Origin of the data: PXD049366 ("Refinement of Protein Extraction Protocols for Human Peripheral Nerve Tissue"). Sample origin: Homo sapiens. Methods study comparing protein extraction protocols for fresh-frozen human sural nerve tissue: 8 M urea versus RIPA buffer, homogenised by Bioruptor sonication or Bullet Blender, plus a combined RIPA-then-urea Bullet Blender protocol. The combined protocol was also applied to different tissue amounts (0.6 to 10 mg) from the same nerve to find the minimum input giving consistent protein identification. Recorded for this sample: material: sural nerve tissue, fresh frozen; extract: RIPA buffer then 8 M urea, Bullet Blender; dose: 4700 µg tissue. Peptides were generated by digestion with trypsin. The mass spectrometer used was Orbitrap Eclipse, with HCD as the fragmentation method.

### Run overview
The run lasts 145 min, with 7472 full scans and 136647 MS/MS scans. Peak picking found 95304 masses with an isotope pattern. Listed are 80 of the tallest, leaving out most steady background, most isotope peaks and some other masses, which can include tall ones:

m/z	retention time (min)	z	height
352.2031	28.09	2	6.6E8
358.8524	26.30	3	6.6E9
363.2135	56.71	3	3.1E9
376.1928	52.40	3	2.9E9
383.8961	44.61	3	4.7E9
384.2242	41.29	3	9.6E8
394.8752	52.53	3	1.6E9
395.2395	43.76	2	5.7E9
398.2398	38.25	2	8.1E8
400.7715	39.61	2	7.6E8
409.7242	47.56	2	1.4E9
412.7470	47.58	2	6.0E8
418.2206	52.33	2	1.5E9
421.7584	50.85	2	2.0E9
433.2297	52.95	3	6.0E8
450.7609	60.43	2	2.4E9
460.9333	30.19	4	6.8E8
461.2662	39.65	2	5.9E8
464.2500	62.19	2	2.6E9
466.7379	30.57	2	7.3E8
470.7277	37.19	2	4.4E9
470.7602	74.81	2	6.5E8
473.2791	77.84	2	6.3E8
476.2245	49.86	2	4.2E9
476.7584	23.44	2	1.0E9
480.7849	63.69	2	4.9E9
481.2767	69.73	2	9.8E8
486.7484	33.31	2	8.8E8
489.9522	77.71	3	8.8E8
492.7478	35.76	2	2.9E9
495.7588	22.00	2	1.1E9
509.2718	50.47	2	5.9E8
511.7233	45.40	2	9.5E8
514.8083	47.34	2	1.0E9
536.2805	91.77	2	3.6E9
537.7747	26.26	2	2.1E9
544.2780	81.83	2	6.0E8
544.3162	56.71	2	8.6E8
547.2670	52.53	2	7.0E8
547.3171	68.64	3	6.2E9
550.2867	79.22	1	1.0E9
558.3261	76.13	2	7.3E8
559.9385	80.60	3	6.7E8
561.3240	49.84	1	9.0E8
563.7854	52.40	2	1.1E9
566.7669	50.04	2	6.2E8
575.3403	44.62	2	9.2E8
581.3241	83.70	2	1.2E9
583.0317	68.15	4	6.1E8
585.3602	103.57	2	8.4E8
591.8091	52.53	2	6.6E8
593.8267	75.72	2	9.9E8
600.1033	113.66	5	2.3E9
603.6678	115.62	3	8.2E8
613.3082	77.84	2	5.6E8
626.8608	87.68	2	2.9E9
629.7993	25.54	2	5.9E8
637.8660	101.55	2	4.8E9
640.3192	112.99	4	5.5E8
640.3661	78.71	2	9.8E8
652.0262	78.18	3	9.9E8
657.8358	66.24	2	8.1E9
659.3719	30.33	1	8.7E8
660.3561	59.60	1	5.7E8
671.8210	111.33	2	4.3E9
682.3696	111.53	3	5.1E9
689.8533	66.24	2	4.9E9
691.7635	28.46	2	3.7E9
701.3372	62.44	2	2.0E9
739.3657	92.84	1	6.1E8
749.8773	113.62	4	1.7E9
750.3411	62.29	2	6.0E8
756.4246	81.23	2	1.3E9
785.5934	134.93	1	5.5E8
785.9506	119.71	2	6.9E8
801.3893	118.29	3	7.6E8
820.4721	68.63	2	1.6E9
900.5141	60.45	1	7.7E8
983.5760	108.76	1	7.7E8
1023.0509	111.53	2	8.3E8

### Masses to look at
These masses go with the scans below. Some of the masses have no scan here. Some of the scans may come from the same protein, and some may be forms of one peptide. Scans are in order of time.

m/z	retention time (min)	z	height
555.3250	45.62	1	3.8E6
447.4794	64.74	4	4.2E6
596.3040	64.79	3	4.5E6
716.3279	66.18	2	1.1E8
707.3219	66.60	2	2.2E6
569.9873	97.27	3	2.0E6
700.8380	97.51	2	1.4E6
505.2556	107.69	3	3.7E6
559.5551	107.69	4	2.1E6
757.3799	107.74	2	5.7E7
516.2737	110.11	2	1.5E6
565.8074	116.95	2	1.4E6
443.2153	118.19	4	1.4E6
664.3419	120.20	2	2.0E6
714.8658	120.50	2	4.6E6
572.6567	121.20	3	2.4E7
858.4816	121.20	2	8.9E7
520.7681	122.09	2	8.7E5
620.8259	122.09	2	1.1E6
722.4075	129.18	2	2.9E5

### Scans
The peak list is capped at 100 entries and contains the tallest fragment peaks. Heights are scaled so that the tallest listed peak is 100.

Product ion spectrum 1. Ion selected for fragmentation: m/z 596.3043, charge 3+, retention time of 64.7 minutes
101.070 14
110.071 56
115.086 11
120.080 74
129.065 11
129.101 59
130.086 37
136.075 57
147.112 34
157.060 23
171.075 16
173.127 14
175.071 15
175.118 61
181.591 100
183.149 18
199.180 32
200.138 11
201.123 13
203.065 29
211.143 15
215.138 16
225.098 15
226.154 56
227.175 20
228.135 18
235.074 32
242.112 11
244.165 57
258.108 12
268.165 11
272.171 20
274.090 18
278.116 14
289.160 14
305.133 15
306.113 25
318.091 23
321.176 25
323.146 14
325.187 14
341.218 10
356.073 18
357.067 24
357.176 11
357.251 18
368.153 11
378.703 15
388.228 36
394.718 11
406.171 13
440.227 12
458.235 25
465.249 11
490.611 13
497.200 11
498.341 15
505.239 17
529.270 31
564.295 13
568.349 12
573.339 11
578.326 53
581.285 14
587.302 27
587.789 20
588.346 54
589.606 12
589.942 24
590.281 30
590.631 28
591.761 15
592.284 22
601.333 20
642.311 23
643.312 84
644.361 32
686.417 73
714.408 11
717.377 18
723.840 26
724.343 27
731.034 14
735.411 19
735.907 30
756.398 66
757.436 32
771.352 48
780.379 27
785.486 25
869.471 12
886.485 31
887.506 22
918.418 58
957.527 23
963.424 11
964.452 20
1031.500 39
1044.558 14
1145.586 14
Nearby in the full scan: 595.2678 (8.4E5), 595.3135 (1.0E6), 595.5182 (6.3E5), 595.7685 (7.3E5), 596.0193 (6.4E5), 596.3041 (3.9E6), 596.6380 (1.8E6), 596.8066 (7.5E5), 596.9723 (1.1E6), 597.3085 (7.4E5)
Matched peaks: 147.112 y1 | 321.176 y3 | 458.235 y4 | 529.270 y5 | 643.312 y6 | 756.398 y7 | 378.703 y7^2 | 869.471 y8 | 1145.586 y10 | 735.411 y13^2 | 203.065 b2 | 318.091 b3 | 642.311 b6 | 771.352 b7 | 918.418 b8 | 1031.500 b9 | 129.101 y1-H2O | 130.086 y1-NH3 | 440.227 y4-H2O | 175.071 a2 | 590.631 prec-NH3^3 | 323.146 internal NAH | 341.218 internal LLN | 601.333 internal PKVEF | 110.071 H immonium | 120.080 F immonium | 735.907 y13^2 isotope
Proposed sequence: SDDPKVEFLLNAHSSK (prob. 99%)
From: Collagen alpha-3(VI) chain (COL6A3, P12111)

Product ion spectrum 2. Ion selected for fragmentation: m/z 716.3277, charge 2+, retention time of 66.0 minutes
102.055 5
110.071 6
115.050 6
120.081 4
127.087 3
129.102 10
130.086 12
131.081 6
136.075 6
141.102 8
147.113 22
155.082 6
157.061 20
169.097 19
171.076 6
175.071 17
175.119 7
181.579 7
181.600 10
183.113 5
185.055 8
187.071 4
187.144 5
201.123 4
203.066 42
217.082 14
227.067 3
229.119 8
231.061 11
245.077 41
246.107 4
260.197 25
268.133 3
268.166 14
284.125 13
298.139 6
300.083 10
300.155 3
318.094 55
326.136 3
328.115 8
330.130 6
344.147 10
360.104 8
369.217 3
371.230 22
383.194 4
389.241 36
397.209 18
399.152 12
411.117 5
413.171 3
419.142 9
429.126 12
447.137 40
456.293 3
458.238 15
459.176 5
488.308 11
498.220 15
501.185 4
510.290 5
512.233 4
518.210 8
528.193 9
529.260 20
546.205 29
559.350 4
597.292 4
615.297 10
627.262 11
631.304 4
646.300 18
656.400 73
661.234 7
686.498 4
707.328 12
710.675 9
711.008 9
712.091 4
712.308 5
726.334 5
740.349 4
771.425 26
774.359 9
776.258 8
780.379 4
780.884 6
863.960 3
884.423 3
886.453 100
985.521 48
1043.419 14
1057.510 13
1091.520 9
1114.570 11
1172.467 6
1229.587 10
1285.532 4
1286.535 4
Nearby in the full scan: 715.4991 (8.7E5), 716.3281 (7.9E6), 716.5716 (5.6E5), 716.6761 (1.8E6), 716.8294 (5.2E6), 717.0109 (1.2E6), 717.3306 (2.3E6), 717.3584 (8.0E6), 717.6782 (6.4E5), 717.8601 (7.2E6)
Matched peaks: 147.113 y1 | 260.197 y2 | 389.241 y3 | 488.308 y4 | 559.350 y5 | 656.400 y6 | 771.425 y7 | 886.453 y8 | 985.521 y9 | 1114.570 y10 | 1229.587 y11 | 615.297 y11^2 | 203.066 b2 | 318.094 b3 | 447.137 b4 | 546.205 b5 | 661.234 b6 | 776.258 b7 | 1043.419 b10 | 1172.467 b11 | 1285.532 b12 | 129.102 y1-H2O | 130.086 y1-NH3 | 371.230 y3-H2O | 185.055 b2-H2O | 300.083 b3-H2O | 429.126 b4-H2O | 528.193 b5-H2O | 175.071 a2 | 419.142 a4 | 518.210 a5 | 707.328 prec-H2O^2 | 141.102 internal PA-CO | 169.097 internal PA | 201.123 internal EV-CO | 217.082 internal DE-CO | 227.067 internal DE-H2O | 229.119 internal EV | 231.061 internal DD | 245.077 internal DE | 268.166 internal PAV | 284.125 internal DPA | 300.155 internal AVE | 326.136 internal DEV-H2O | 328.115 internal DDP | 330.130 internal VDD | 344.147 internal DEV | 360.104 internal DDE | 383.194 internal DPAV | 397.209 internal PAVE | 399.152 internal DDPA | 459.176 internal DDEV | 510.290 internal PAVEL | 102.055 E immonium | 1286.535 b12 isotope
Proposed sequence: SDDEVDDPAVELK (prob. 99%)
From: Collagen alpha-3(VI) chain (COL6A3, P12111)

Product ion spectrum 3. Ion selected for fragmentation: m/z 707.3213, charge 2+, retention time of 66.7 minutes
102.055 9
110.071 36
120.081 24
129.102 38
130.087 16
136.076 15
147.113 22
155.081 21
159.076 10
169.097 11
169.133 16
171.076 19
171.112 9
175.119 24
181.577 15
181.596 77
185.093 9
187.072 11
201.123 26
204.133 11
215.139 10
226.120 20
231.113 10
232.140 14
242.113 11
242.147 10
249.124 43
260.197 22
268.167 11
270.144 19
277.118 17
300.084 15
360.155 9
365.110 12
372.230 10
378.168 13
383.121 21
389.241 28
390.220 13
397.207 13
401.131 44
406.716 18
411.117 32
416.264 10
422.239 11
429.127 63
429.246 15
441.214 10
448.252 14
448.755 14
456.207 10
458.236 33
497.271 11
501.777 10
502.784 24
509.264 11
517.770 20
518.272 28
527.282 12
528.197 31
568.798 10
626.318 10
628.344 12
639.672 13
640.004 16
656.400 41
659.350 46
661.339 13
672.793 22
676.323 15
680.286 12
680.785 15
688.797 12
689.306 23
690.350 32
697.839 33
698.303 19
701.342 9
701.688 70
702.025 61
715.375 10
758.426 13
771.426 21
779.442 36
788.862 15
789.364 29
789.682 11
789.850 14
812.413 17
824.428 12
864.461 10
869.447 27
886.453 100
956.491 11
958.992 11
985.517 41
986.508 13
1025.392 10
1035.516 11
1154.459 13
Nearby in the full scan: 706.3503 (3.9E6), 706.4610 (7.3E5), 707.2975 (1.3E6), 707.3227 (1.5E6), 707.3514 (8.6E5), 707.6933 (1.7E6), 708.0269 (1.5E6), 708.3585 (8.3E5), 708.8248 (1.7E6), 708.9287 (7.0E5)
Matched peaks: 147.113 y1 | 260.197 y2 | 389.241 y3 | 656.400 y6 | 771.426 y7 | 886.453 y8 | 985.517 y9 | 300.084 b3 | 429.127 b4 | 528.197 b5 | 1154.459 b11 | 129.102 y1-H2O | 130.087 y1-NH3 | 411.117 b4-H2O | 401.131 a4 | 268.167 internal PAV | 397.207 internal PAVE | 102.055 E immonium
Proposed sequence: SD[Dehydrated]DEVDDPAVELK (prob. 40%); alternatively SDD[Dehydrated]EVDDPAVELK (prob. 30%); alternatively S[Dehydrated]DDEVDDPAVELK (prob. 15%); alternatively something else (prob. 15%)
From: Collagen alpha-3(VI) chain (COL6A3, P12111)

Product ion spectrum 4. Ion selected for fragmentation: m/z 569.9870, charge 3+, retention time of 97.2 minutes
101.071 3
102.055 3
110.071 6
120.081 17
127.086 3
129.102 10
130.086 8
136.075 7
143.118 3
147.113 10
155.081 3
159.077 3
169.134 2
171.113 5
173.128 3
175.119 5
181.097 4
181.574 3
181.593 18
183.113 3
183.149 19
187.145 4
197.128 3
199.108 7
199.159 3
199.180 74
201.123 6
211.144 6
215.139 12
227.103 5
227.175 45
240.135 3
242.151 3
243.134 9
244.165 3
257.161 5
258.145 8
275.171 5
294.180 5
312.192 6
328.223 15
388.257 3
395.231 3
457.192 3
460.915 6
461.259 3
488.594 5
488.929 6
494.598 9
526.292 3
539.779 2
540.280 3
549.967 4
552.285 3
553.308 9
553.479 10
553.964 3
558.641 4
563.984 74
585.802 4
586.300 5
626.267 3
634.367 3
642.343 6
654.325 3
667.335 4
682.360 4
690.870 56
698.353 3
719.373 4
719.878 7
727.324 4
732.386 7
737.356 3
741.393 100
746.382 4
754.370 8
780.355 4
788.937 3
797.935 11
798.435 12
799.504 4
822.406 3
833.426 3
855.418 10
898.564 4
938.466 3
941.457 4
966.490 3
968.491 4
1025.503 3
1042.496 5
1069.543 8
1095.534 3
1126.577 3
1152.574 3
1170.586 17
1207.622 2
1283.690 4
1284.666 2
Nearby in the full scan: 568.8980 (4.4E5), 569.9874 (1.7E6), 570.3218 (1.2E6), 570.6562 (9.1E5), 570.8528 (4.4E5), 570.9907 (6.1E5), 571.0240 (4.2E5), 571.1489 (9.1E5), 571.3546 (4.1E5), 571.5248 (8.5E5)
Matched peaks: 147.113 y1 | 275.171 y2 | 388.257 y3 | 667.335 y5 | 754.370 y6 | 855.418 y7 | 1069.543 y9 | 1170.586 y10 | 585.802 y10^2 | 1283.690 y11 | 642.343 y11^2 | 690.870 y12^2 | 460.915 y12^3 | 741.393 y13^2 | 494.598 y13^3 | 797.935 y14^2 | 227.175 b2 | 328.223 b3 | 129.102 y1-H2O | 130.086 y1-NH3 | 257.161 y2-H2O | 258.145 y2-NH3 | 682.360 y12-NH3^2 | 732.386 y13-H2O^2 | 788.937 y14-H2O^2 | 199.180 a2 | 563.984 prec-H2O^3 | 171.113 internal TP-CO | 181.097 internal TP-H2O | 183.149 internal PI-CO | 187.145 internal LT-CO | 197.128 internal LT-H2O | 199.108 internal TP | 211.144 internal PI | 215.139 internal LT | 242.151 internal QI | 294.180 internal LTP-H2O | 312.192 internal LTP | 101.071 Q immonium | 586.300 y10^2 isotope | 798.435 y14^2 isotope
Proposed sequence: LLTPITTLTSEQIQK, carrying a sodium ion in place of a proton (+21.982 Da) at an undetermined site (prob. 90%)
From: Collagen alpha-3(VI) chain (COL6A3, P12111)

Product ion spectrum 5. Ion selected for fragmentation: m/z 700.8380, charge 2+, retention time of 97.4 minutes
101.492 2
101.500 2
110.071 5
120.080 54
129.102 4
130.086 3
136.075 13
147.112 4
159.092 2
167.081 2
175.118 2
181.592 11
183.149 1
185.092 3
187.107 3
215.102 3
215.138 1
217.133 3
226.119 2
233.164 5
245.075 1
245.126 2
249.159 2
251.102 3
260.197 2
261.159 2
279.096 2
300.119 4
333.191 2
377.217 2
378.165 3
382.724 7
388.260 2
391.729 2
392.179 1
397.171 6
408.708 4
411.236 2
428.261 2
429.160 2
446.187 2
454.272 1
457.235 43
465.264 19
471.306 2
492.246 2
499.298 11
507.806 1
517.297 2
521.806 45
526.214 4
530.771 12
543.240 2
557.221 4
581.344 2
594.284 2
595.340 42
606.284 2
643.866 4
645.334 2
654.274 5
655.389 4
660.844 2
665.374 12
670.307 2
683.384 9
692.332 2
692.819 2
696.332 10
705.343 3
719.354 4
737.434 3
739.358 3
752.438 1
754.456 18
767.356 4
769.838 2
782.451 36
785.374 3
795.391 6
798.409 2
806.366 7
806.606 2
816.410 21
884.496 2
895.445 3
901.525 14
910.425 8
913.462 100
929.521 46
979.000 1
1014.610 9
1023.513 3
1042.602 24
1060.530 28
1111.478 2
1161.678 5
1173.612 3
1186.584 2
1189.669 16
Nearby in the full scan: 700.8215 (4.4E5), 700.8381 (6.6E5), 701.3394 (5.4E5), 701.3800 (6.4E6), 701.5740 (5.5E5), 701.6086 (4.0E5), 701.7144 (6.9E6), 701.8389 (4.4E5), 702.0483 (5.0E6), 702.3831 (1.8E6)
Matched peaks: 175.118 y1 | 377.217 y3 | 492.246 y4 | 696.332 y6 | 795.391 y7 | 910.425 y8 | 1023.513 y9 | 1186.584 y10 | 215.102 b2 | 378.165 b3 | 606.284 b5 | 705.343 b6 | 187.107 a2 | 692.332 prec-NH3^2 | 120.080 F immonium | 136.075 Y immonium
Proposed sequence: VDYLDVGFDTTR (prob. 75%); alternatively something else (prob. 25%)
From: Collagen alpha-3(VI) chain (COL6A3, P12111), if the peptide is right

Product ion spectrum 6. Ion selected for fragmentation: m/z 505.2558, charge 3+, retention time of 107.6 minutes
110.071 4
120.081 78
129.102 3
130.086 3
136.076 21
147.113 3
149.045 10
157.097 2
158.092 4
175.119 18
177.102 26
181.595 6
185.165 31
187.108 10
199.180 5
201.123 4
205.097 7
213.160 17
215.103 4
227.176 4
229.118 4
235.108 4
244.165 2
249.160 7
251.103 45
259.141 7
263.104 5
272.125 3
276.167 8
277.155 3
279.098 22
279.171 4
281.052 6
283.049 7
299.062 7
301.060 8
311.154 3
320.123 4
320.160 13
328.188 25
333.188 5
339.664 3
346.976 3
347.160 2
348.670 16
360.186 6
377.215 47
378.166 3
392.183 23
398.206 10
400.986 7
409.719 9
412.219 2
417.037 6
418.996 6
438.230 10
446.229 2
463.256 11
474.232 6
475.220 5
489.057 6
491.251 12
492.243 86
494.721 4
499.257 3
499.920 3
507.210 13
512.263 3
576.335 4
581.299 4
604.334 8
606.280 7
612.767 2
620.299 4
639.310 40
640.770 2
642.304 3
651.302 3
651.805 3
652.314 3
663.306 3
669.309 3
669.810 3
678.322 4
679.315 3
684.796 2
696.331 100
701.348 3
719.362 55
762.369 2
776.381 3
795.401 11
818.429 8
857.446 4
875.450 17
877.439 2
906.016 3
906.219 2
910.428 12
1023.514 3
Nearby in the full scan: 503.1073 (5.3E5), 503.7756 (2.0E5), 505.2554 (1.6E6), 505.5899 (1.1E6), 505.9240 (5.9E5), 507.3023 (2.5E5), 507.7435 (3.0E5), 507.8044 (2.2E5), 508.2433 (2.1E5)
Matched peaks: 175.119 y1 | 276.167 y2 | 377.215 y3 | 492.243 y4 | 639.310 y5 | 320.160 y5^2 | 696.331 y6 | 348.670 y6^2 | 795.401 y7 | 398.206 y7^2 | 910.428 y8 | 1023.514 y9 | 512.263 y9^2 | 651.302 y11^2 | 213.160 b2 | 328.188 b3 | 491.251 b4 | 604.334 b5 | 719.362 b6 | 818.429 b7 | 875.450 b8 | 158.092 y1-NH3 | 259.141 y2-NH3 | 360.186 y3-NH3 | 474.232 y4-H2O | 475.220 y4-NH3 | 311.154 y5-H2O^2 | 678.322 y6-H2O | 339.664 y6-H2O^2 | 642.304 y11-H2O^2 | 701.348 b6-H2O | 857.446 b8-H2O | 185.165 a2 | 463.256 a4 | 499.257 prec-H2O^3 | 129.102 internal VG-CO | 157.097 internal VG | 177.102 internal GF-CO | 187.108 internal VD-CO | 201.123 internal LD-CO | 205.097 internal GF | 215.103 internal VD | 229.118 internal LD | 235.108 internal FD-CO | 249.160 internal YL-CO | 251.103 internal DY-CO | 263.104 internal FD | 272.125 internal DVG | 277.155 internal YL | 279.098 internal DY | 320.123 internal GFD | 378.166 internal VDY | 392.183 internal DYL | 507.210 internal DYLD | 120.081 F immonium | 136.076 Y immonium | 651.805 y11^2 isotope
Proposed sequence: LVDYLDVGFDTTR (prob. 99%)
From: Collagen alpha-3(VI) chain (COL6A3, P12111)

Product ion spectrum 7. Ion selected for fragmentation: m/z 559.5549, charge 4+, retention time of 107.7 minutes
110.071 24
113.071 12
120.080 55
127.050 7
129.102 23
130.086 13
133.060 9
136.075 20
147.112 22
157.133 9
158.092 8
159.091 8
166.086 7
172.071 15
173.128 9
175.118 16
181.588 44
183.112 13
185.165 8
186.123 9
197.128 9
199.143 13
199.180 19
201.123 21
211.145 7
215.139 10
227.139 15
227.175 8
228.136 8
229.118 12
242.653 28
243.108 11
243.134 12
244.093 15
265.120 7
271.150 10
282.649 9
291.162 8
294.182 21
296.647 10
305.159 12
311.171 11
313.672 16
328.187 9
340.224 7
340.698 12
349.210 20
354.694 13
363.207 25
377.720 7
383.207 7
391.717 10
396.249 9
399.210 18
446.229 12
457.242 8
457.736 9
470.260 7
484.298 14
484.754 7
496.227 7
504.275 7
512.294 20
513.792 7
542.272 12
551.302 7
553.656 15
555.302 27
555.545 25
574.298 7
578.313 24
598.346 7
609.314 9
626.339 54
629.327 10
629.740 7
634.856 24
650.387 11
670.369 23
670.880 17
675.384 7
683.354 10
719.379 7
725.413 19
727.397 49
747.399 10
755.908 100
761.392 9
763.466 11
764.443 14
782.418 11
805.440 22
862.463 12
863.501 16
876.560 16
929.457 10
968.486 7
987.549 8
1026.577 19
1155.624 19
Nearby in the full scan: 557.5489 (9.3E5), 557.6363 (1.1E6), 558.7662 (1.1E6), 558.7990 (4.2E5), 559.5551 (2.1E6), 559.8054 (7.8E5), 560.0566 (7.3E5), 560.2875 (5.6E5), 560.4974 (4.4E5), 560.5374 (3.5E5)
Matched peaks: 147.112 y1 | 294.182 y2 | 764.443 y6 | 863.501 y7 | 1026.577 y8 | 513.792 y8^2 | 1155.624 y9 | 578.313 y9^2 | 634.856 y10^2 | 670.369 y11^2 | 727.397 y12^2 | 755.908 y13^2 | 504.275 y13^3 | 805.440 y14^2 | 862.463 y15^2 | 271.150 b3 | 399.210 b4 | 512.294 b5 | 626.339 b6 | 313.672 b6^2 | 725.413 b7 | 363.207 b7^2 | 782.418 b8 | 391.717 b8^2 | 129.102 y1-H2O | 130.086 y1-NH3 | 747.399 y13-NH3^2 | 609.314 b6-NH3 | 305.159 b6-NH3^2 | 354.694 b7-NH3^2 | 383.207 b8-NH3^2 | 484.298 a5 | 598.346 a6 | 555.302 prec-NH3^4 | 172.071 internal GN | 215.139 internal LE-CO | 228.136 internal IN | 243.108 internal GNA | 243.134 internal LE | 120.080 F immonium | 136.075 Y immonium
Proposed sequence: GGRQINVGNALEYVSRNIFK (prob. 99%)
From: Collagen alpha-3(VI) chain (COL6A3, P12111)

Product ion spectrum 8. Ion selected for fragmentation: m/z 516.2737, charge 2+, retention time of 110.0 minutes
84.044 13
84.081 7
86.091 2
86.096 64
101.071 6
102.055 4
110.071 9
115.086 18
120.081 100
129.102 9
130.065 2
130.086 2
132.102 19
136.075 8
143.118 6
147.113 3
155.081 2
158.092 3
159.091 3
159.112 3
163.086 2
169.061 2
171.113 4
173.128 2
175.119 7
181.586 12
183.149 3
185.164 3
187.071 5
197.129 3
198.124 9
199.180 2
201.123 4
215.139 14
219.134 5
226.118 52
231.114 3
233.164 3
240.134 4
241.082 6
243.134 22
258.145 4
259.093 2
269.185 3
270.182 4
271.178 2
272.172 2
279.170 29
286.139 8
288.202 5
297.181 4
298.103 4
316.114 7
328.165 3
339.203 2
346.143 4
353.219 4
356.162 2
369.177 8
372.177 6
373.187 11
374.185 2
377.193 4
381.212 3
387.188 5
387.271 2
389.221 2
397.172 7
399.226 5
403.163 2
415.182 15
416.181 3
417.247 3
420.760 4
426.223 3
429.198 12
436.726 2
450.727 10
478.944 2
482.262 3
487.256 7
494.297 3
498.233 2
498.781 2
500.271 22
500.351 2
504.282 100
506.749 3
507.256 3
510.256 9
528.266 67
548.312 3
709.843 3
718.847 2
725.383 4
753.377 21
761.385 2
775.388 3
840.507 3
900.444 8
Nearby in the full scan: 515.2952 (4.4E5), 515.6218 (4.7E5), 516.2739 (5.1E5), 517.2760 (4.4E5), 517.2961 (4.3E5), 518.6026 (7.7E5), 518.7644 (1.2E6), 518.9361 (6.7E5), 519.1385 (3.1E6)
Matched peaks: 132.102 y1 | 279.170 y2 | 504.282 y4 | 243.134 b2 | 372.177 b3 | 429.198 b4 | 528.266 b5 | 753.377 b7 | 900.444 b8 | 389.221 y3-H2O | 487.256 y4-NH3 | 510.256 b5-H2O | 215.139 a2 | 500.271 a5 | 725.383 a7 | 169.061 internal EG-H2O | 187.071 internal EG | 197.129 internal VP | 198.124 internal PQ-CO | 226.118 internal PQ | 241.082 internal EE-H2O | 259.093 internal EE | 286.139 internal EGV | 298.103 internal EEG-H2O | 316.114 internal EEG | 373.187 internal PQF | 415.182 internal EEGV | 84.044 E-H2O immonium | 86.096 L/I immonium | 101.071 Q immonium | 102.055 E immonium | 120.081 F immonium
Proposed sequence: IEEGVPQFL (prob. 99%)
From: Collagen alpha-3(VI) chain (COL6A3, P12111)

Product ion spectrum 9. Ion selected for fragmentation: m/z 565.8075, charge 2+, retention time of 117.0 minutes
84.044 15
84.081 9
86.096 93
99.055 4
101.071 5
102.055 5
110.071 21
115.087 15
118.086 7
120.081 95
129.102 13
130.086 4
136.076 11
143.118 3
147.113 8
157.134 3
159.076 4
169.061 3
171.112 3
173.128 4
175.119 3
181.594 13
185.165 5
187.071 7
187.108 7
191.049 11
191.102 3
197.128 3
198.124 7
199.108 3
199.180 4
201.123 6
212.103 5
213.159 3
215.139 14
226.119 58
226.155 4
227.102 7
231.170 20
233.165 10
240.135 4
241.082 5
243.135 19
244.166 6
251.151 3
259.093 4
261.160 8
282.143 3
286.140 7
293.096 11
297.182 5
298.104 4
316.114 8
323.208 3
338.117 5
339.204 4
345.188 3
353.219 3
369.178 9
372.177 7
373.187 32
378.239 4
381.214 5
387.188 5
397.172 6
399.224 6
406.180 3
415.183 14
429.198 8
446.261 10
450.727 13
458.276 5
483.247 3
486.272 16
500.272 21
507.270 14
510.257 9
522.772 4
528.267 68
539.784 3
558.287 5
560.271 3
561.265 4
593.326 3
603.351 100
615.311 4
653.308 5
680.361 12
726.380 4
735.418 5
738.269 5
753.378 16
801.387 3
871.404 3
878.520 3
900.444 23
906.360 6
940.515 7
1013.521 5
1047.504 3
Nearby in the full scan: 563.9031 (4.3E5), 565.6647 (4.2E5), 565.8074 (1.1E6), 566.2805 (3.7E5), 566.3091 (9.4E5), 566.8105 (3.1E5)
Relative to scan 8, the neutral mass is about 99.07 Da heavier. Recurring here: that scan's b2, b3, b4, b5, b7 and b8. Shifted by that mass: that scan's y1 to 231.170 (y2 here), y2 to 378.239 (y3 here), y4 to 603.351 (y5 here).
Matched peaks: 118.086 y1 | 231.170 y2 | 378.239 y3 | 603.351 y5 | 243.135 b2 | 372.177 b3 | 429.198 b4 | 528.267 b5 | 753.378 b7 | 900.444 b8 | 1013.521 b9 | 213.159 y2-H2O | 510.257 b5-H2O | 215.139 a2 | 500.272 a5 | 159.076 internal EG-CO | 169.061 internal EG-H2O | 187.071 internal EG | 197.128 internal VP | 198.124 internal PQ-CO | 226.119 internal PQ | 233.165 internal FL-CO | 241.082 internal EE-H2O | 259.093 internal EE | 261.160 internal FL | 286.140 internal EGV | 298.104 internal EEG-H2O | 316.114 internal EEG | 373.187 internal PQF | 415.183 internal EEGV | 486.272 internal PQFL | 84.044 E-H2O immonium | 86.096 L/I immonium | 101.071 Q immonium | 102.055 E immonium | 120.081 F immonium
Proposed sequence: IEEGVPQFLV (prob. 99%)
From: Collagen alpha-3(VI) chain (COL6A3, P12111)

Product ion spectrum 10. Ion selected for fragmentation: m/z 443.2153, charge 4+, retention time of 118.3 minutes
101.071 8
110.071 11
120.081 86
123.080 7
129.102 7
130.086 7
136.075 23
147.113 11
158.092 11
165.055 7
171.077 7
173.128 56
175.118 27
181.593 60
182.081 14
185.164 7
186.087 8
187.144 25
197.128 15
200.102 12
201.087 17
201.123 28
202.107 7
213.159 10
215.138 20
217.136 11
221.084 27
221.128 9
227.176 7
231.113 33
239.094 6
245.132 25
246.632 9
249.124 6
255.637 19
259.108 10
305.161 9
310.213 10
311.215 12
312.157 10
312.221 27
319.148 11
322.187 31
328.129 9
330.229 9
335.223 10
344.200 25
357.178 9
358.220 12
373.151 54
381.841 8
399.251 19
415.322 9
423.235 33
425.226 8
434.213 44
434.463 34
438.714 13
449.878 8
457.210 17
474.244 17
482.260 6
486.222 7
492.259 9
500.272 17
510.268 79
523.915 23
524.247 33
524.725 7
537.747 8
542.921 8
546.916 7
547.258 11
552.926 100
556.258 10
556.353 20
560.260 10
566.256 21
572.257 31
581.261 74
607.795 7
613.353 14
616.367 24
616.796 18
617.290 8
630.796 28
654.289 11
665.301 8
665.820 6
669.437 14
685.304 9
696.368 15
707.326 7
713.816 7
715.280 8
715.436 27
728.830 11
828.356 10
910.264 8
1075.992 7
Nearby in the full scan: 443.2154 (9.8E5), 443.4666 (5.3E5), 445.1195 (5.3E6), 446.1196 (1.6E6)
Matched peaks: 175.118 y1 | 322.187 y2 | 423.235 y3 | 510.268 y4 | 255.637 y4^2 | 696.368 y6 | 685.304 y11^2 | 728.830 y12^2 | 201.123 b2 | 828.356 b7 | 158.092 y1-NH3 | 305.161 y2-NH3 | 492.259 y4-H2O | 246.632 y4-H2O^2 | 173.128 a2 | 438.714 prec-H2O^4 | 120.081 F immonium | 136.075 Y immonium
Proposed sequence: ISLSPEYVFSVSTFR with a calcium ion in place of two protons (+37.947 Da); the site is not settled (prob. 90%)
From: Collagen alpha-3(VI) chain (COL6A3, P12111)

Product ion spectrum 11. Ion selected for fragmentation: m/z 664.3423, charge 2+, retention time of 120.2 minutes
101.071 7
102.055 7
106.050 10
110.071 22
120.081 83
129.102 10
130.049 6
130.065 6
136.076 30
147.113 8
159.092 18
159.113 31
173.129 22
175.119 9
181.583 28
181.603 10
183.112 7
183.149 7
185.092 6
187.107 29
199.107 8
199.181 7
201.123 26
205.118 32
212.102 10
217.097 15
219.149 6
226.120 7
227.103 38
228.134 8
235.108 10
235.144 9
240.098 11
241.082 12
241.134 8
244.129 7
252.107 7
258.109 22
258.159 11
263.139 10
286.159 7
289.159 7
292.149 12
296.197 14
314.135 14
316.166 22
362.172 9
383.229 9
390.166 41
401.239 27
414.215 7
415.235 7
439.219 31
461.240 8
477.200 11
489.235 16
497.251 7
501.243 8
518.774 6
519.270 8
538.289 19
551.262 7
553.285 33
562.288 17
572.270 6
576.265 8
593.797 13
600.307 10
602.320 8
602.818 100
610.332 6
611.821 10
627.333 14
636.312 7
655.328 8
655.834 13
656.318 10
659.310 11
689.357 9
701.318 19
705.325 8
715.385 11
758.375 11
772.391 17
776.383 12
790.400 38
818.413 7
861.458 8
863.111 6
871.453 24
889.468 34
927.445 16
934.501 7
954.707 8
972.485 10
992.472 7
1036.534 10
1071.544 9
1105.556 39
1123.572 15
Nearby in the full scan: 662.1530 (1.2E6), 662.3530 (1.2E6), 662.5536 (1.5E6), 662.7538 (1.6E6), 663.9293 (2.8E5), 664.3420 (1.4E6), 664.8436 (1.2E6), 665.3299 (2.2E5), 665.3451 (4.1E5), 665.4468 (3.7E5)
Matched peaks: 106.050 y1 | 205.118 y2 | 292.149 y3 | 439.219 y4 | 538.289 y5 | 927.445 y8 | 201.123 b2 | 401.239 b4 | 627.333 b6 | 790.400 b7 | 889.468 b8 | 1036.534 b9 | 1123.572 b10 | 187.107 y2-H2O | 183.112 b2-H2O | 296.197 b3-H2O | 383.229 b4-H2O | 772.391 b7-H2O | 871.453 b8-H2O | 1105.556 b10-H2O | 173.129 a2 | 655.834 prec-NH3^2 | 314.135 internal SPE | 390.166 internal PEY | 477.200 internal SPEY | 489.235 internal PEYV | 102.055 E immonium | 120.081 F immonium | 136.076 Y immonium
Proposed sequence: ISLSPEYVFSVS (prob. 99%)
From: Collagen alpha-3(VI) chain (COL6A3, P12111)

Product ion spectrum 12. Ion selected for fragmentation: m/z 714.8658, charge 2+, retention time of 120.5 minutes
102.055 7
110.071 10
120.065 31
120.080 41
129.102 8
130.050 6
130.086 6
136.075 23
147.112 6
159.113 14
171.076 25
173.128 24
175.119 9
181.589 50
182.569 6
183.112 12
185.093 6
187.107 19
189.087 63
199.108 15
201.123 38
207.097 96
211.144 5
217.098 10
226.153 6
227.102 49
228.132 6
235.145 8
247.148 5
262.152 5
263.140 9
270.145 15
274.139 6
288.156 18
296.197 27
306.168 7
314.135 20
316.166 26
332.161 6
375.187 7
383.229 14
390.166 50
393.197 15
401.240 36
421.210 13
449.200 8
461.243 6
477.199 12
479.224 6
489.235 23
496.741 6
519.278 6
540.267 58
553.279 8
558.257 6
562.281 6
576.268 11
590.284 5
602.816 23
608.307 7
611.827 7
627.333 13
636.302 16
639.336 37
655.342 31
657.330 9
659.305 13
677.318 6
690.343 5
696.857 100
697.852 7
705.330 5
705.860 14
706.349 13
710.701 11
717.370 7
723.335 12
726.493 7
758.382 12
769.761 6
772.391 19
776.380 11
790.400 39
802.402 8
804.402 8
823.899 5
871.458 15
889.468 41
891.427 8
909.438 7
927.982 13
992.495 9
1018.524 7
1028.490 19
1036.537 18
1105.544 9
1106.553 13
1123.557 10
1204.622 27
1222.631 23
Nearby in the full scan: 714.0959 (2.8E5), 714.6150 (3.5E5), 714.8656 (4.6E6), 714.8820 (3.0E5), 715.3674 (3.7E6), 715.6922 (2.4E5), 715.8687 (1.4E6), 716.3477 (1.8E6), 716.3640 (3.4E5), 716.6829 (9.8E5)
Against scan 11, the neutral mass is about 101.05 Da heavier. Shared peaks include scan 11's b2, b4, b6, b7, b8, b9 and b10. Moved by the same mass: that scan's y1 to 207.097 (y2 here), y2 to 306.168 (y3 here), y3 to 393.197 (y4 here), y4 to 540.267 (y5 here), y5 to 639.336 (y6 here).
Matched peaks: 120.065 y1 | 207.097 y2 | 306.168 y3 | 393.197 y4 | 540.267 y5 | 639.336 y6 | 802.402 y7 | 1028.490 y9 | 201.123 b2 | 401.240 b4 | 627.333 b6 | 790.400 b7 | 889.468 b8 | 1036.537 b9 | 1123.557 b10 | 1222.631 b11 | 102.055 y1-H2O | 189.087 y2-H2O | 288.156 y3-H2O | 375.187 y4-H2O | 183.112 b2-H2O | 296.197 b3-H2O | 383.229 b4-H2O | 772.391 b7-H2O | 871.458 b8-H2O | 1018.524 b9-H2O | 1105.544 b10-H2O | 1204.622 b11-H2O | 173.128 a2 | 705.860 prec-H2O^2 | 706.349 prec-NH3^2 | 159.113 internal SV-CO | 185.093 internal SP | 187.107 internal SV | 199.108 internal PE-CO | 227.102 internal PE | 235.145 internal YV-CO | 263.140 internal YV | 274.139 internal SVS | 314.135 internal SPE | 390.166 internal PEY | 421.210 internal FSVS | 477.199 internal SPEY | 489.235 internal PEYV | 636.302 internal PEYVF | 723.335 internal PEYVFS | 120.080 F immonium | 136.075 Y immonium
Proposed sequence: ISLSPEYVFSVST (prob. 99%)
From: Collagen alpha-3(VI) chain (COL6A3, P12111)

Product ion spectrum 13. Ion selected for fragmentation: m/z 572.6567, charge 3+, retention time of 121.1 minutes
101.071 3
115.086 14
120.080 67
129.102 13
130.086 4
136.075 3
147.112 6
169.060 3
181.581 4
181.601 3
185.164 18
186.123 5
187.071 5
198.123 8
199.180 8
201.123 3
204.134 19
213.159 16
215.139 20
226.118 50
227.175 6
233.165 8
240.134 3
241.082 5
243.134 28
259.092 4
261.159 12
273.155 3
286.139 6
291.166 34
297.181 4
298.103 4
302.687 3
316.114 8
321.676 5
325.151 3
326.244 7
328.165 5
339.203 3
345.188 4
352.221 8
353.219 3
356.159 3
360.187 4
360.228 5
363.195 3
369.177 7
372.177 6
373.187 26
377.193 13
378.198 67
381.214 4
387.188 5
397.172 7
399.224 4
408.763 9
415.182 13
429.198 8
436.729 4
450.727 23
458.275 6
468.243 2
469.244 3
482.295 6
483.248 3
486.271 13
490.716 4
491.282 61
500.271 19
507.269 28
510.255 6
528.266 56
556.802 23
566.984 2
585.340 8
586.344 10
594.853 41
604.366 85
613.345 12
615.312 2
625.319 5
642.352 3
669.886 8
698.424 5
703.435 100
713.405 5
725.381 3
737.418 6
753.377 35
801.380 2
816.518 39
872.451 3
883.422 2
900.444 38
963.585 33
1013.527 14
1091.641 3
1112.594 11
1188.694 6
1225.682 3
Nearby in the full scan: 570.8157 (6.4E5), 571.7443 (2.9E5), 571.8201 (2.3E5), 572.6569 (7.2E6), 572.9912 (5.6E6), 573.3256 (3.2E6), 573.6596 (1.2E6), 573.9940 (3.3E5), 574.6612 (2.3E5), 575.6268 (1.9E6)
Relative to scan 9, this peptide measures about 585.35 Da heavier. Recurring here: scan 9's b2, b3, b4, b5, b7, b8 and b9. Moved by the same mass: that scan's y1 to 703.435 (y7 here), y2 to 816.518 (y8 here), y3 to 963.585 (y9 here), y5 to 1188.694 (y11 here).
Matched peaks: 147.112 y1 | 204.134 y2 | 291.166 y3 | 378.198 y4 | 491.282 y5 | 604.366 y6 | 302.687 y6^2 | 703.435 y7 | 352.221 y7^2 | 816.518 y8 | 408.763 y8^2 | 963.585 y9 | 482.295 y9^2 | 1091.641 y10 | 1188.694 y11 | 594.853 y11^2 | 737.418 y14^2 | 243.134 b2 | 372.177 b3 | 429.198 b4 | 528.266 b5 | 625.319 b6 | 753.377 b7 | 900.444 b8 | 1013.527 b9 | 1112.594 b10 | 1225.682 b11 | 129.102 y1-H2O | 130.086 y1-NH3 | 186.123 y2-H2O | 273.155 y3-H2O | 360.187 y4-H2O | 586.344 y11-NH3^2 | 510.255 b5-H2O | 883.422 b8-NH3 | 215.139 a2 | 500.271 a5 | 725.381 a7 | 872.451 a8 | 566.984 prec-NH3^3 | 169.060 internal EG-H2O | 185.164 internal LV-CO | 187.071 internal EG | 198.123 internal PQ-CO | 199.180 internal LI-CO | 201.123 internal IS | 213.159 internal LV | 226.118 internal PQ | 227.175 internal LI | 233.165 internal FL-CO | 241.082 internal EE-H2O | 259.092 internal EE | 261.159 internal FL | 286.139 internal EGV | 298.103 internal EEG-H2O | 316.114 internal EEG | 326.244 internal LVL | 360.228 internal FLV | 373.187 internal PQF | 415.182 internal EEGV | 486.271 internal PQFL | 585.340 internal PQFLV | 698.424 internal PQFLVL | 101.071 Q immonium | 120.080 F immonium
Proposed sequence: IEEGVPQFLVLISSGK (prob. 99%)
From: Collagen alpha-3(VI) chain (COL6A3, P12111)

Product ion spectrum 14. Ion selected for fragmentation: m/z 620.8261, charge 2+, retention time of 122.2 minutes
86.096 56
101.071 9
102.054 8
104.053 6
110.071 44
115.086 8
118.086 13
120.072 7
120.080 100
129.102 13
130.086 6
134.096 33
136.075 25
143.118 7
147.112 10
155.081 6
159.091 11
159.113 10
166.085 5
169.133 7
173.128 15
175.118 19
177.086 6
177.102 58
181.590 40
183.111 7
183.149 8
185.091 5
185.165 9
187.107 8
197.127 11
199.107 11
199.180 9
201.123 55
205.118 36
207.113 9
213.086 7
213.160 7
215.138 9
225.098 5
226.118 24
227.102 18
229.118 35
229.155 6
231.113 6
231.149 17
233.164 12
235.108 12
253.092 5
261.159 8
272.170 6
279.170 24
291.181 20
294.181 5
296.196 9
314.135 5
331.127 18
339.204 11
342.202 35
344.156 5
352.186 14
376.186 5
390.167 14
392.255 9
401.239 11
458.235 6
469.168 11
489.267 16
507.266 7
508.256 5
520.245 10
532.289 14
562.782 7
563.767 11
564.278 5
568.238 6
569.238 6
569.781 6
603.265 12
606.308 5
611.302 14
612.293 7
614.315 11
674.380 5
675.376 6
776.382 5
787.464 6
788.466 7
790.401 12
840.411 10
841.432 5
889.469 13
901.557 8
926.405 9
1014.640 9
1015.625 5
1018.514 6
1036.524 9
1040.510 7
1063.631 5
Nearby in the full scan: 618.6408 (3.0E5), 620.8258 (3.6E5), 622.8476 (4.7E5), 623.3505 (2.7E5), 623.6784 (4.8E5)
Against scan 11, this peptide measures about 87.03 Da lighter. Shared peaks include scan 11's b2, b4, b7, b8 and b9. Shifted by that mass: that scan's y2 to 118.086 (y1 here), y3 to 205.118 (y2 here), y4 to 352.186 (y3 here), y8 to 840.411 (y7 here).
Matched peaks: 118.086 y1 | 205.118 y2 | 352.186 y3 | 614.315 y5 | 840.411 y7 | 201.123 b2 | 401.239 b4 | 790.401 b7 | 889.469 b8 | 1036.524 b9 | 187.107 y2-H2O | 183.111 b2-H2O | 296.196 b3-H2O | 1018.514 b9-H2O | 173.128 a2 | 314.135 internal SPE | 390.167 internal PEY | 86.096 L/I immonium | 102.054 E immonium | 120.080 F immonium | 136.075 Y immonium
Proposed sequence: ISLSPEYVFSV (prob. 99%)
From: Collagen alpha-3(VI) chain (COL6A3, P12111)

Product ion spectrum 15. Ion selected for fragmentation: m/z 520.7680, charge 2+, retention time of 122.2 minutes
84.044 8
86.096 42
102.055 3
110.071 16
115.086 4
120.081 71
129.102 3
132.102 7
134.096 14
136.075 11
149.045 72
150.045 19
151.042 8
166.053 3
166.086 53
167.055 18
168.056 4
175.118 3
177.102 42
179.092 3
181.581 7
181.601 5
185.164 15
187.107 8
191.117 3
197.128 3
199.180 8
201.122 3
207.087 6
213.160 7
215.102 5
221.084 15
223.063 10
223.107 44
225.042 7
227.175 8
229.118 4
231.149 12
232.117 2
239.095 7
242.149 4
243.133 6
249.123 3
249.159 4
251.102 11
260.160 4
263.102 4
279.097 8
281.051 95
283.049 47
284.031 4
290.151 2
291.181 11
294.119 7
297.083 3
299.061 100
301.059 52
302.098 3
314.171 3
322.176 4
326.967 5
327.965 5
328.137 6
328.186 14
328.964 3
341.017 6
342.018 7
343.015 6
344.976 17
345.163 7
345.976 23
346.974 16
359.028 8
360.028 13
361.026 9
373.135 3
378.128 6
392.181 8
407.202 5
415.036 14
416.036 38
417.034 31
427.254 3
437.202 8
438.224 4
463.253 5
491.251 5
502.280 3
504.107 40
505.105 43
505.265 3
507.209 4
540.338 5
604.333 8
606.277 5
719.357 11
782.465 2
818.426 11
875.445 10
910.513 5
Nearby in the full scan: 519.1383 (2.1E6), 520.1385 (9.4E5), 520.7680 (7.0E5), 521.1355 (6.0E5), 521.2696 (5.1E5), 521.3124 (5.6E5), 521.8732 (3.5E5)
Against scan 6, this peptide measures about 473.22 Da lighter. The peaks in common include that scan's b2, b3, b4, b5, b6, b7 and b8. Moved by the same mass: that scan's y5 to 166.086 (y1 here), y6 to 223.107 (y2 here), y7 to 322.176 (y3 here), y8 to 437.202 (y4 here).
Matched peaks: 166.086 y1 | 223.107 y2 | 322.176 y3 | 437.202 y4 | 213.160 b2 | 328.186 b3 | 491.251 b4 | 604.333 b5 | 719.357 b6 | 818.426 b7 | 875.445 b8 | 185.164 a2 | 463.253 a4 | 392.181 internal DYL | 507.209 internal DYLD | 86.096 L/I immonium | 120.081 F immonium | 136.075 Y immonium
Proposed sequence: LVDYLDVGF (prob. 99%)
From: Collagen alpha-3(VI) chain (COL6A3, P12111)

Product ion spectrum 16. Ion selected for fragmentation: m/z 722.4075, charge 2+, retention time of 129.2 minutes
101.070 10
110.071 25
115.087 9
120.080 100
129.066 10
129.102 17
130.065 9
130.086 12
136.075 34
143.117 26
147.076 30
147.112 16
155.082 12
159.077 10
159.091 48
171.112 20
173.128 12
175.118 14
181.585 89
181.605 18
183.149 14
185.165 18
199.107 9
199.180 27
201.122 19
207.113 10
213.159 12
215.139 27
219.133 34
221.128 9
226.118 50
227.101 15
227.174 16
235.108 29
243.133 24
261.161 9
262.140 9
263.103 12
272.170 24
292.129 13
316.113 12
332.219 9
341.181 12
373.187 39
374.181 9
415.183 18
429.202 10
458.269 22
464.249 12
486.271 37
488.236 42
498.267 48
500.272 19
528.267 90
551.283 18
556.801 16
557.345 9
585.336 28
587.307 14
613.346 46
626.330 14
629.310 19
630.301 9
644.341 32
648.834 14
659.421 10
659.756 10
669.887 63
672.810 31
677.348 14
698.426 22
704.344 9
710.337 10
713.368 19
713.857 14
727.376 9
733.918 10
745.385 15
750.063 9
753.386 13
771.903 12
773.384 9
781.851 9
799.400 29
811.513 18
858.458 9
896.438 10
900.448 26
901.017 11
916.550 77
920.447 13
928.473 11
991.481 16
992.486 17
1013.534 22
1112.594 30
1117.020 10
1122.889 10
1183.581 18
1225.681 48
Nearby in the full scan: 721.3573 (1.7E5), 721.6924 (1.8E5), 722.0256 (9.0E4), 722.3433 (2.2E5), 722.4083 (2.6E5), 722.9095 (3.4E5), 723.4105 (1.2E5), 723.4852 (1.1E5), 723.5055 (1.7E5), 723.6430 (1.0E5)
Relative to scan 13, the neutral mass is about 272.15 Da lighter. Shared peaks include scan 13's b2, b4, b5, b7, b8, b9, b10 and b11. Shifted by that mass: scan 13's y5 to 219.133 (y2 here), y6 to 332.219 (y3 here), y11 to 916.550 (y8 here).
Matched peaks: 219.133 y2 | 332.219 y3 | 916.550 y8 | 243.133 b2 | 429.202 b4 | 528.267 b5 | 753.386 b7 | 900.448 b8 | 1013.534 b9 | 1112.594 b10 | 1225.681 b11 | 201.122 y2-H2O | 215.139 a2 | 500.272 a5 | 316.113 internal EEG | 373.187 internal PQF | 415.183 internal EEGV | 486.271 internal PQFL | 585.336 internal PQFLV | 698.426 internal PQFLVL | 101.070 Q immonium | 120.080 F immonium
Proposed sequence: IEEGVPQFLVLIS (prob. 99%)
From: Collagen alpha-3(VI) chain (COL6A3, P12111)

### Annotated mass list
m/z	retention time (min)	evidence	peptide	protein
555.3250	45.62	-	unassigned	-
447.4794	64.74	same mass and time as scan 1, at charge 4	SDDPKVEFLLNAHSSK	COL6A3
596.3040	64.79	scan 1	SDDPKVEFLLNAHSSK	COL6A3
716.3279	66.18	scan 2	SDDEVDDPAVELK	COL6A3
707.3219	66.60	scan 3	SD[Dehydrated]DEVDDPAVELK (site uncertain)	COL6A3
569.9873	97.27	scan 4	LLTPITTLTSEQIQK and a sodium ion in place of a proton (+21.982 Da), position not fixed by the fragments	COL6A3
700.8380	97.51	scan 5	VDYLDVGFDTTR (uncertain)	COL6A3, if the peptide is right
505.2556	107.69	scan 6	LVDYLDVGFDTTR	COL6A3
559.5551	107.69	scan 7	GGRQINVGNALEYVSRNIFK	COL6A3
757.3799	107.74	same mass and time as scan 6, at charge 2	LVDYLDVGFDTTR	COL6A3
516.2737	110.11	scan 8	IEEGVPQFL	COL6A3
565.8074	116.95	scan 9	IEEGVPQFLV	COL6A3
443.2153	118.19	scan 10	ISLSPEYVFSVSTFR + a calcium ion in place of two protons (+37.947 Da) (site open)	COL6A3
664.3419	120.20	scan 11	ISLSPEYVFSVS	COL6A3
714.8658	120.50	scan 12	ISLSPEYVFSVST	COL6A3
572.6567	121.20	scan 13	IEEGVPQFLVLISSGK	COL6A3
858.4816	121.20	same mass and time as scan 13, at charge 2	IEEGVPQFLVLISSGK	COL6A3
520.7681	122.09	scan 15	LVDYLDVGF	COL6A3
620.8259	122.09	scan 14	ISLSPEYVFSV	COL6A3
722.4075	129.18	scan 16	IEEGVPQFLVLIS	COL6A3

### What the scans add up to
- Scans 1, 2, 3, 4, 6, 7, 8, 9, 10, 11, 12, 13, 14, 15 and 16: 14 peptides of Collagen alpha-3(VI) chain (COL6A3, P12111). These scans cover residues 1258-1270, 1277-1292, 1306-1325, 1332-1360, 1381-1395 and 1404-1418 of its 3177 residues. Scan 5 may belong here too.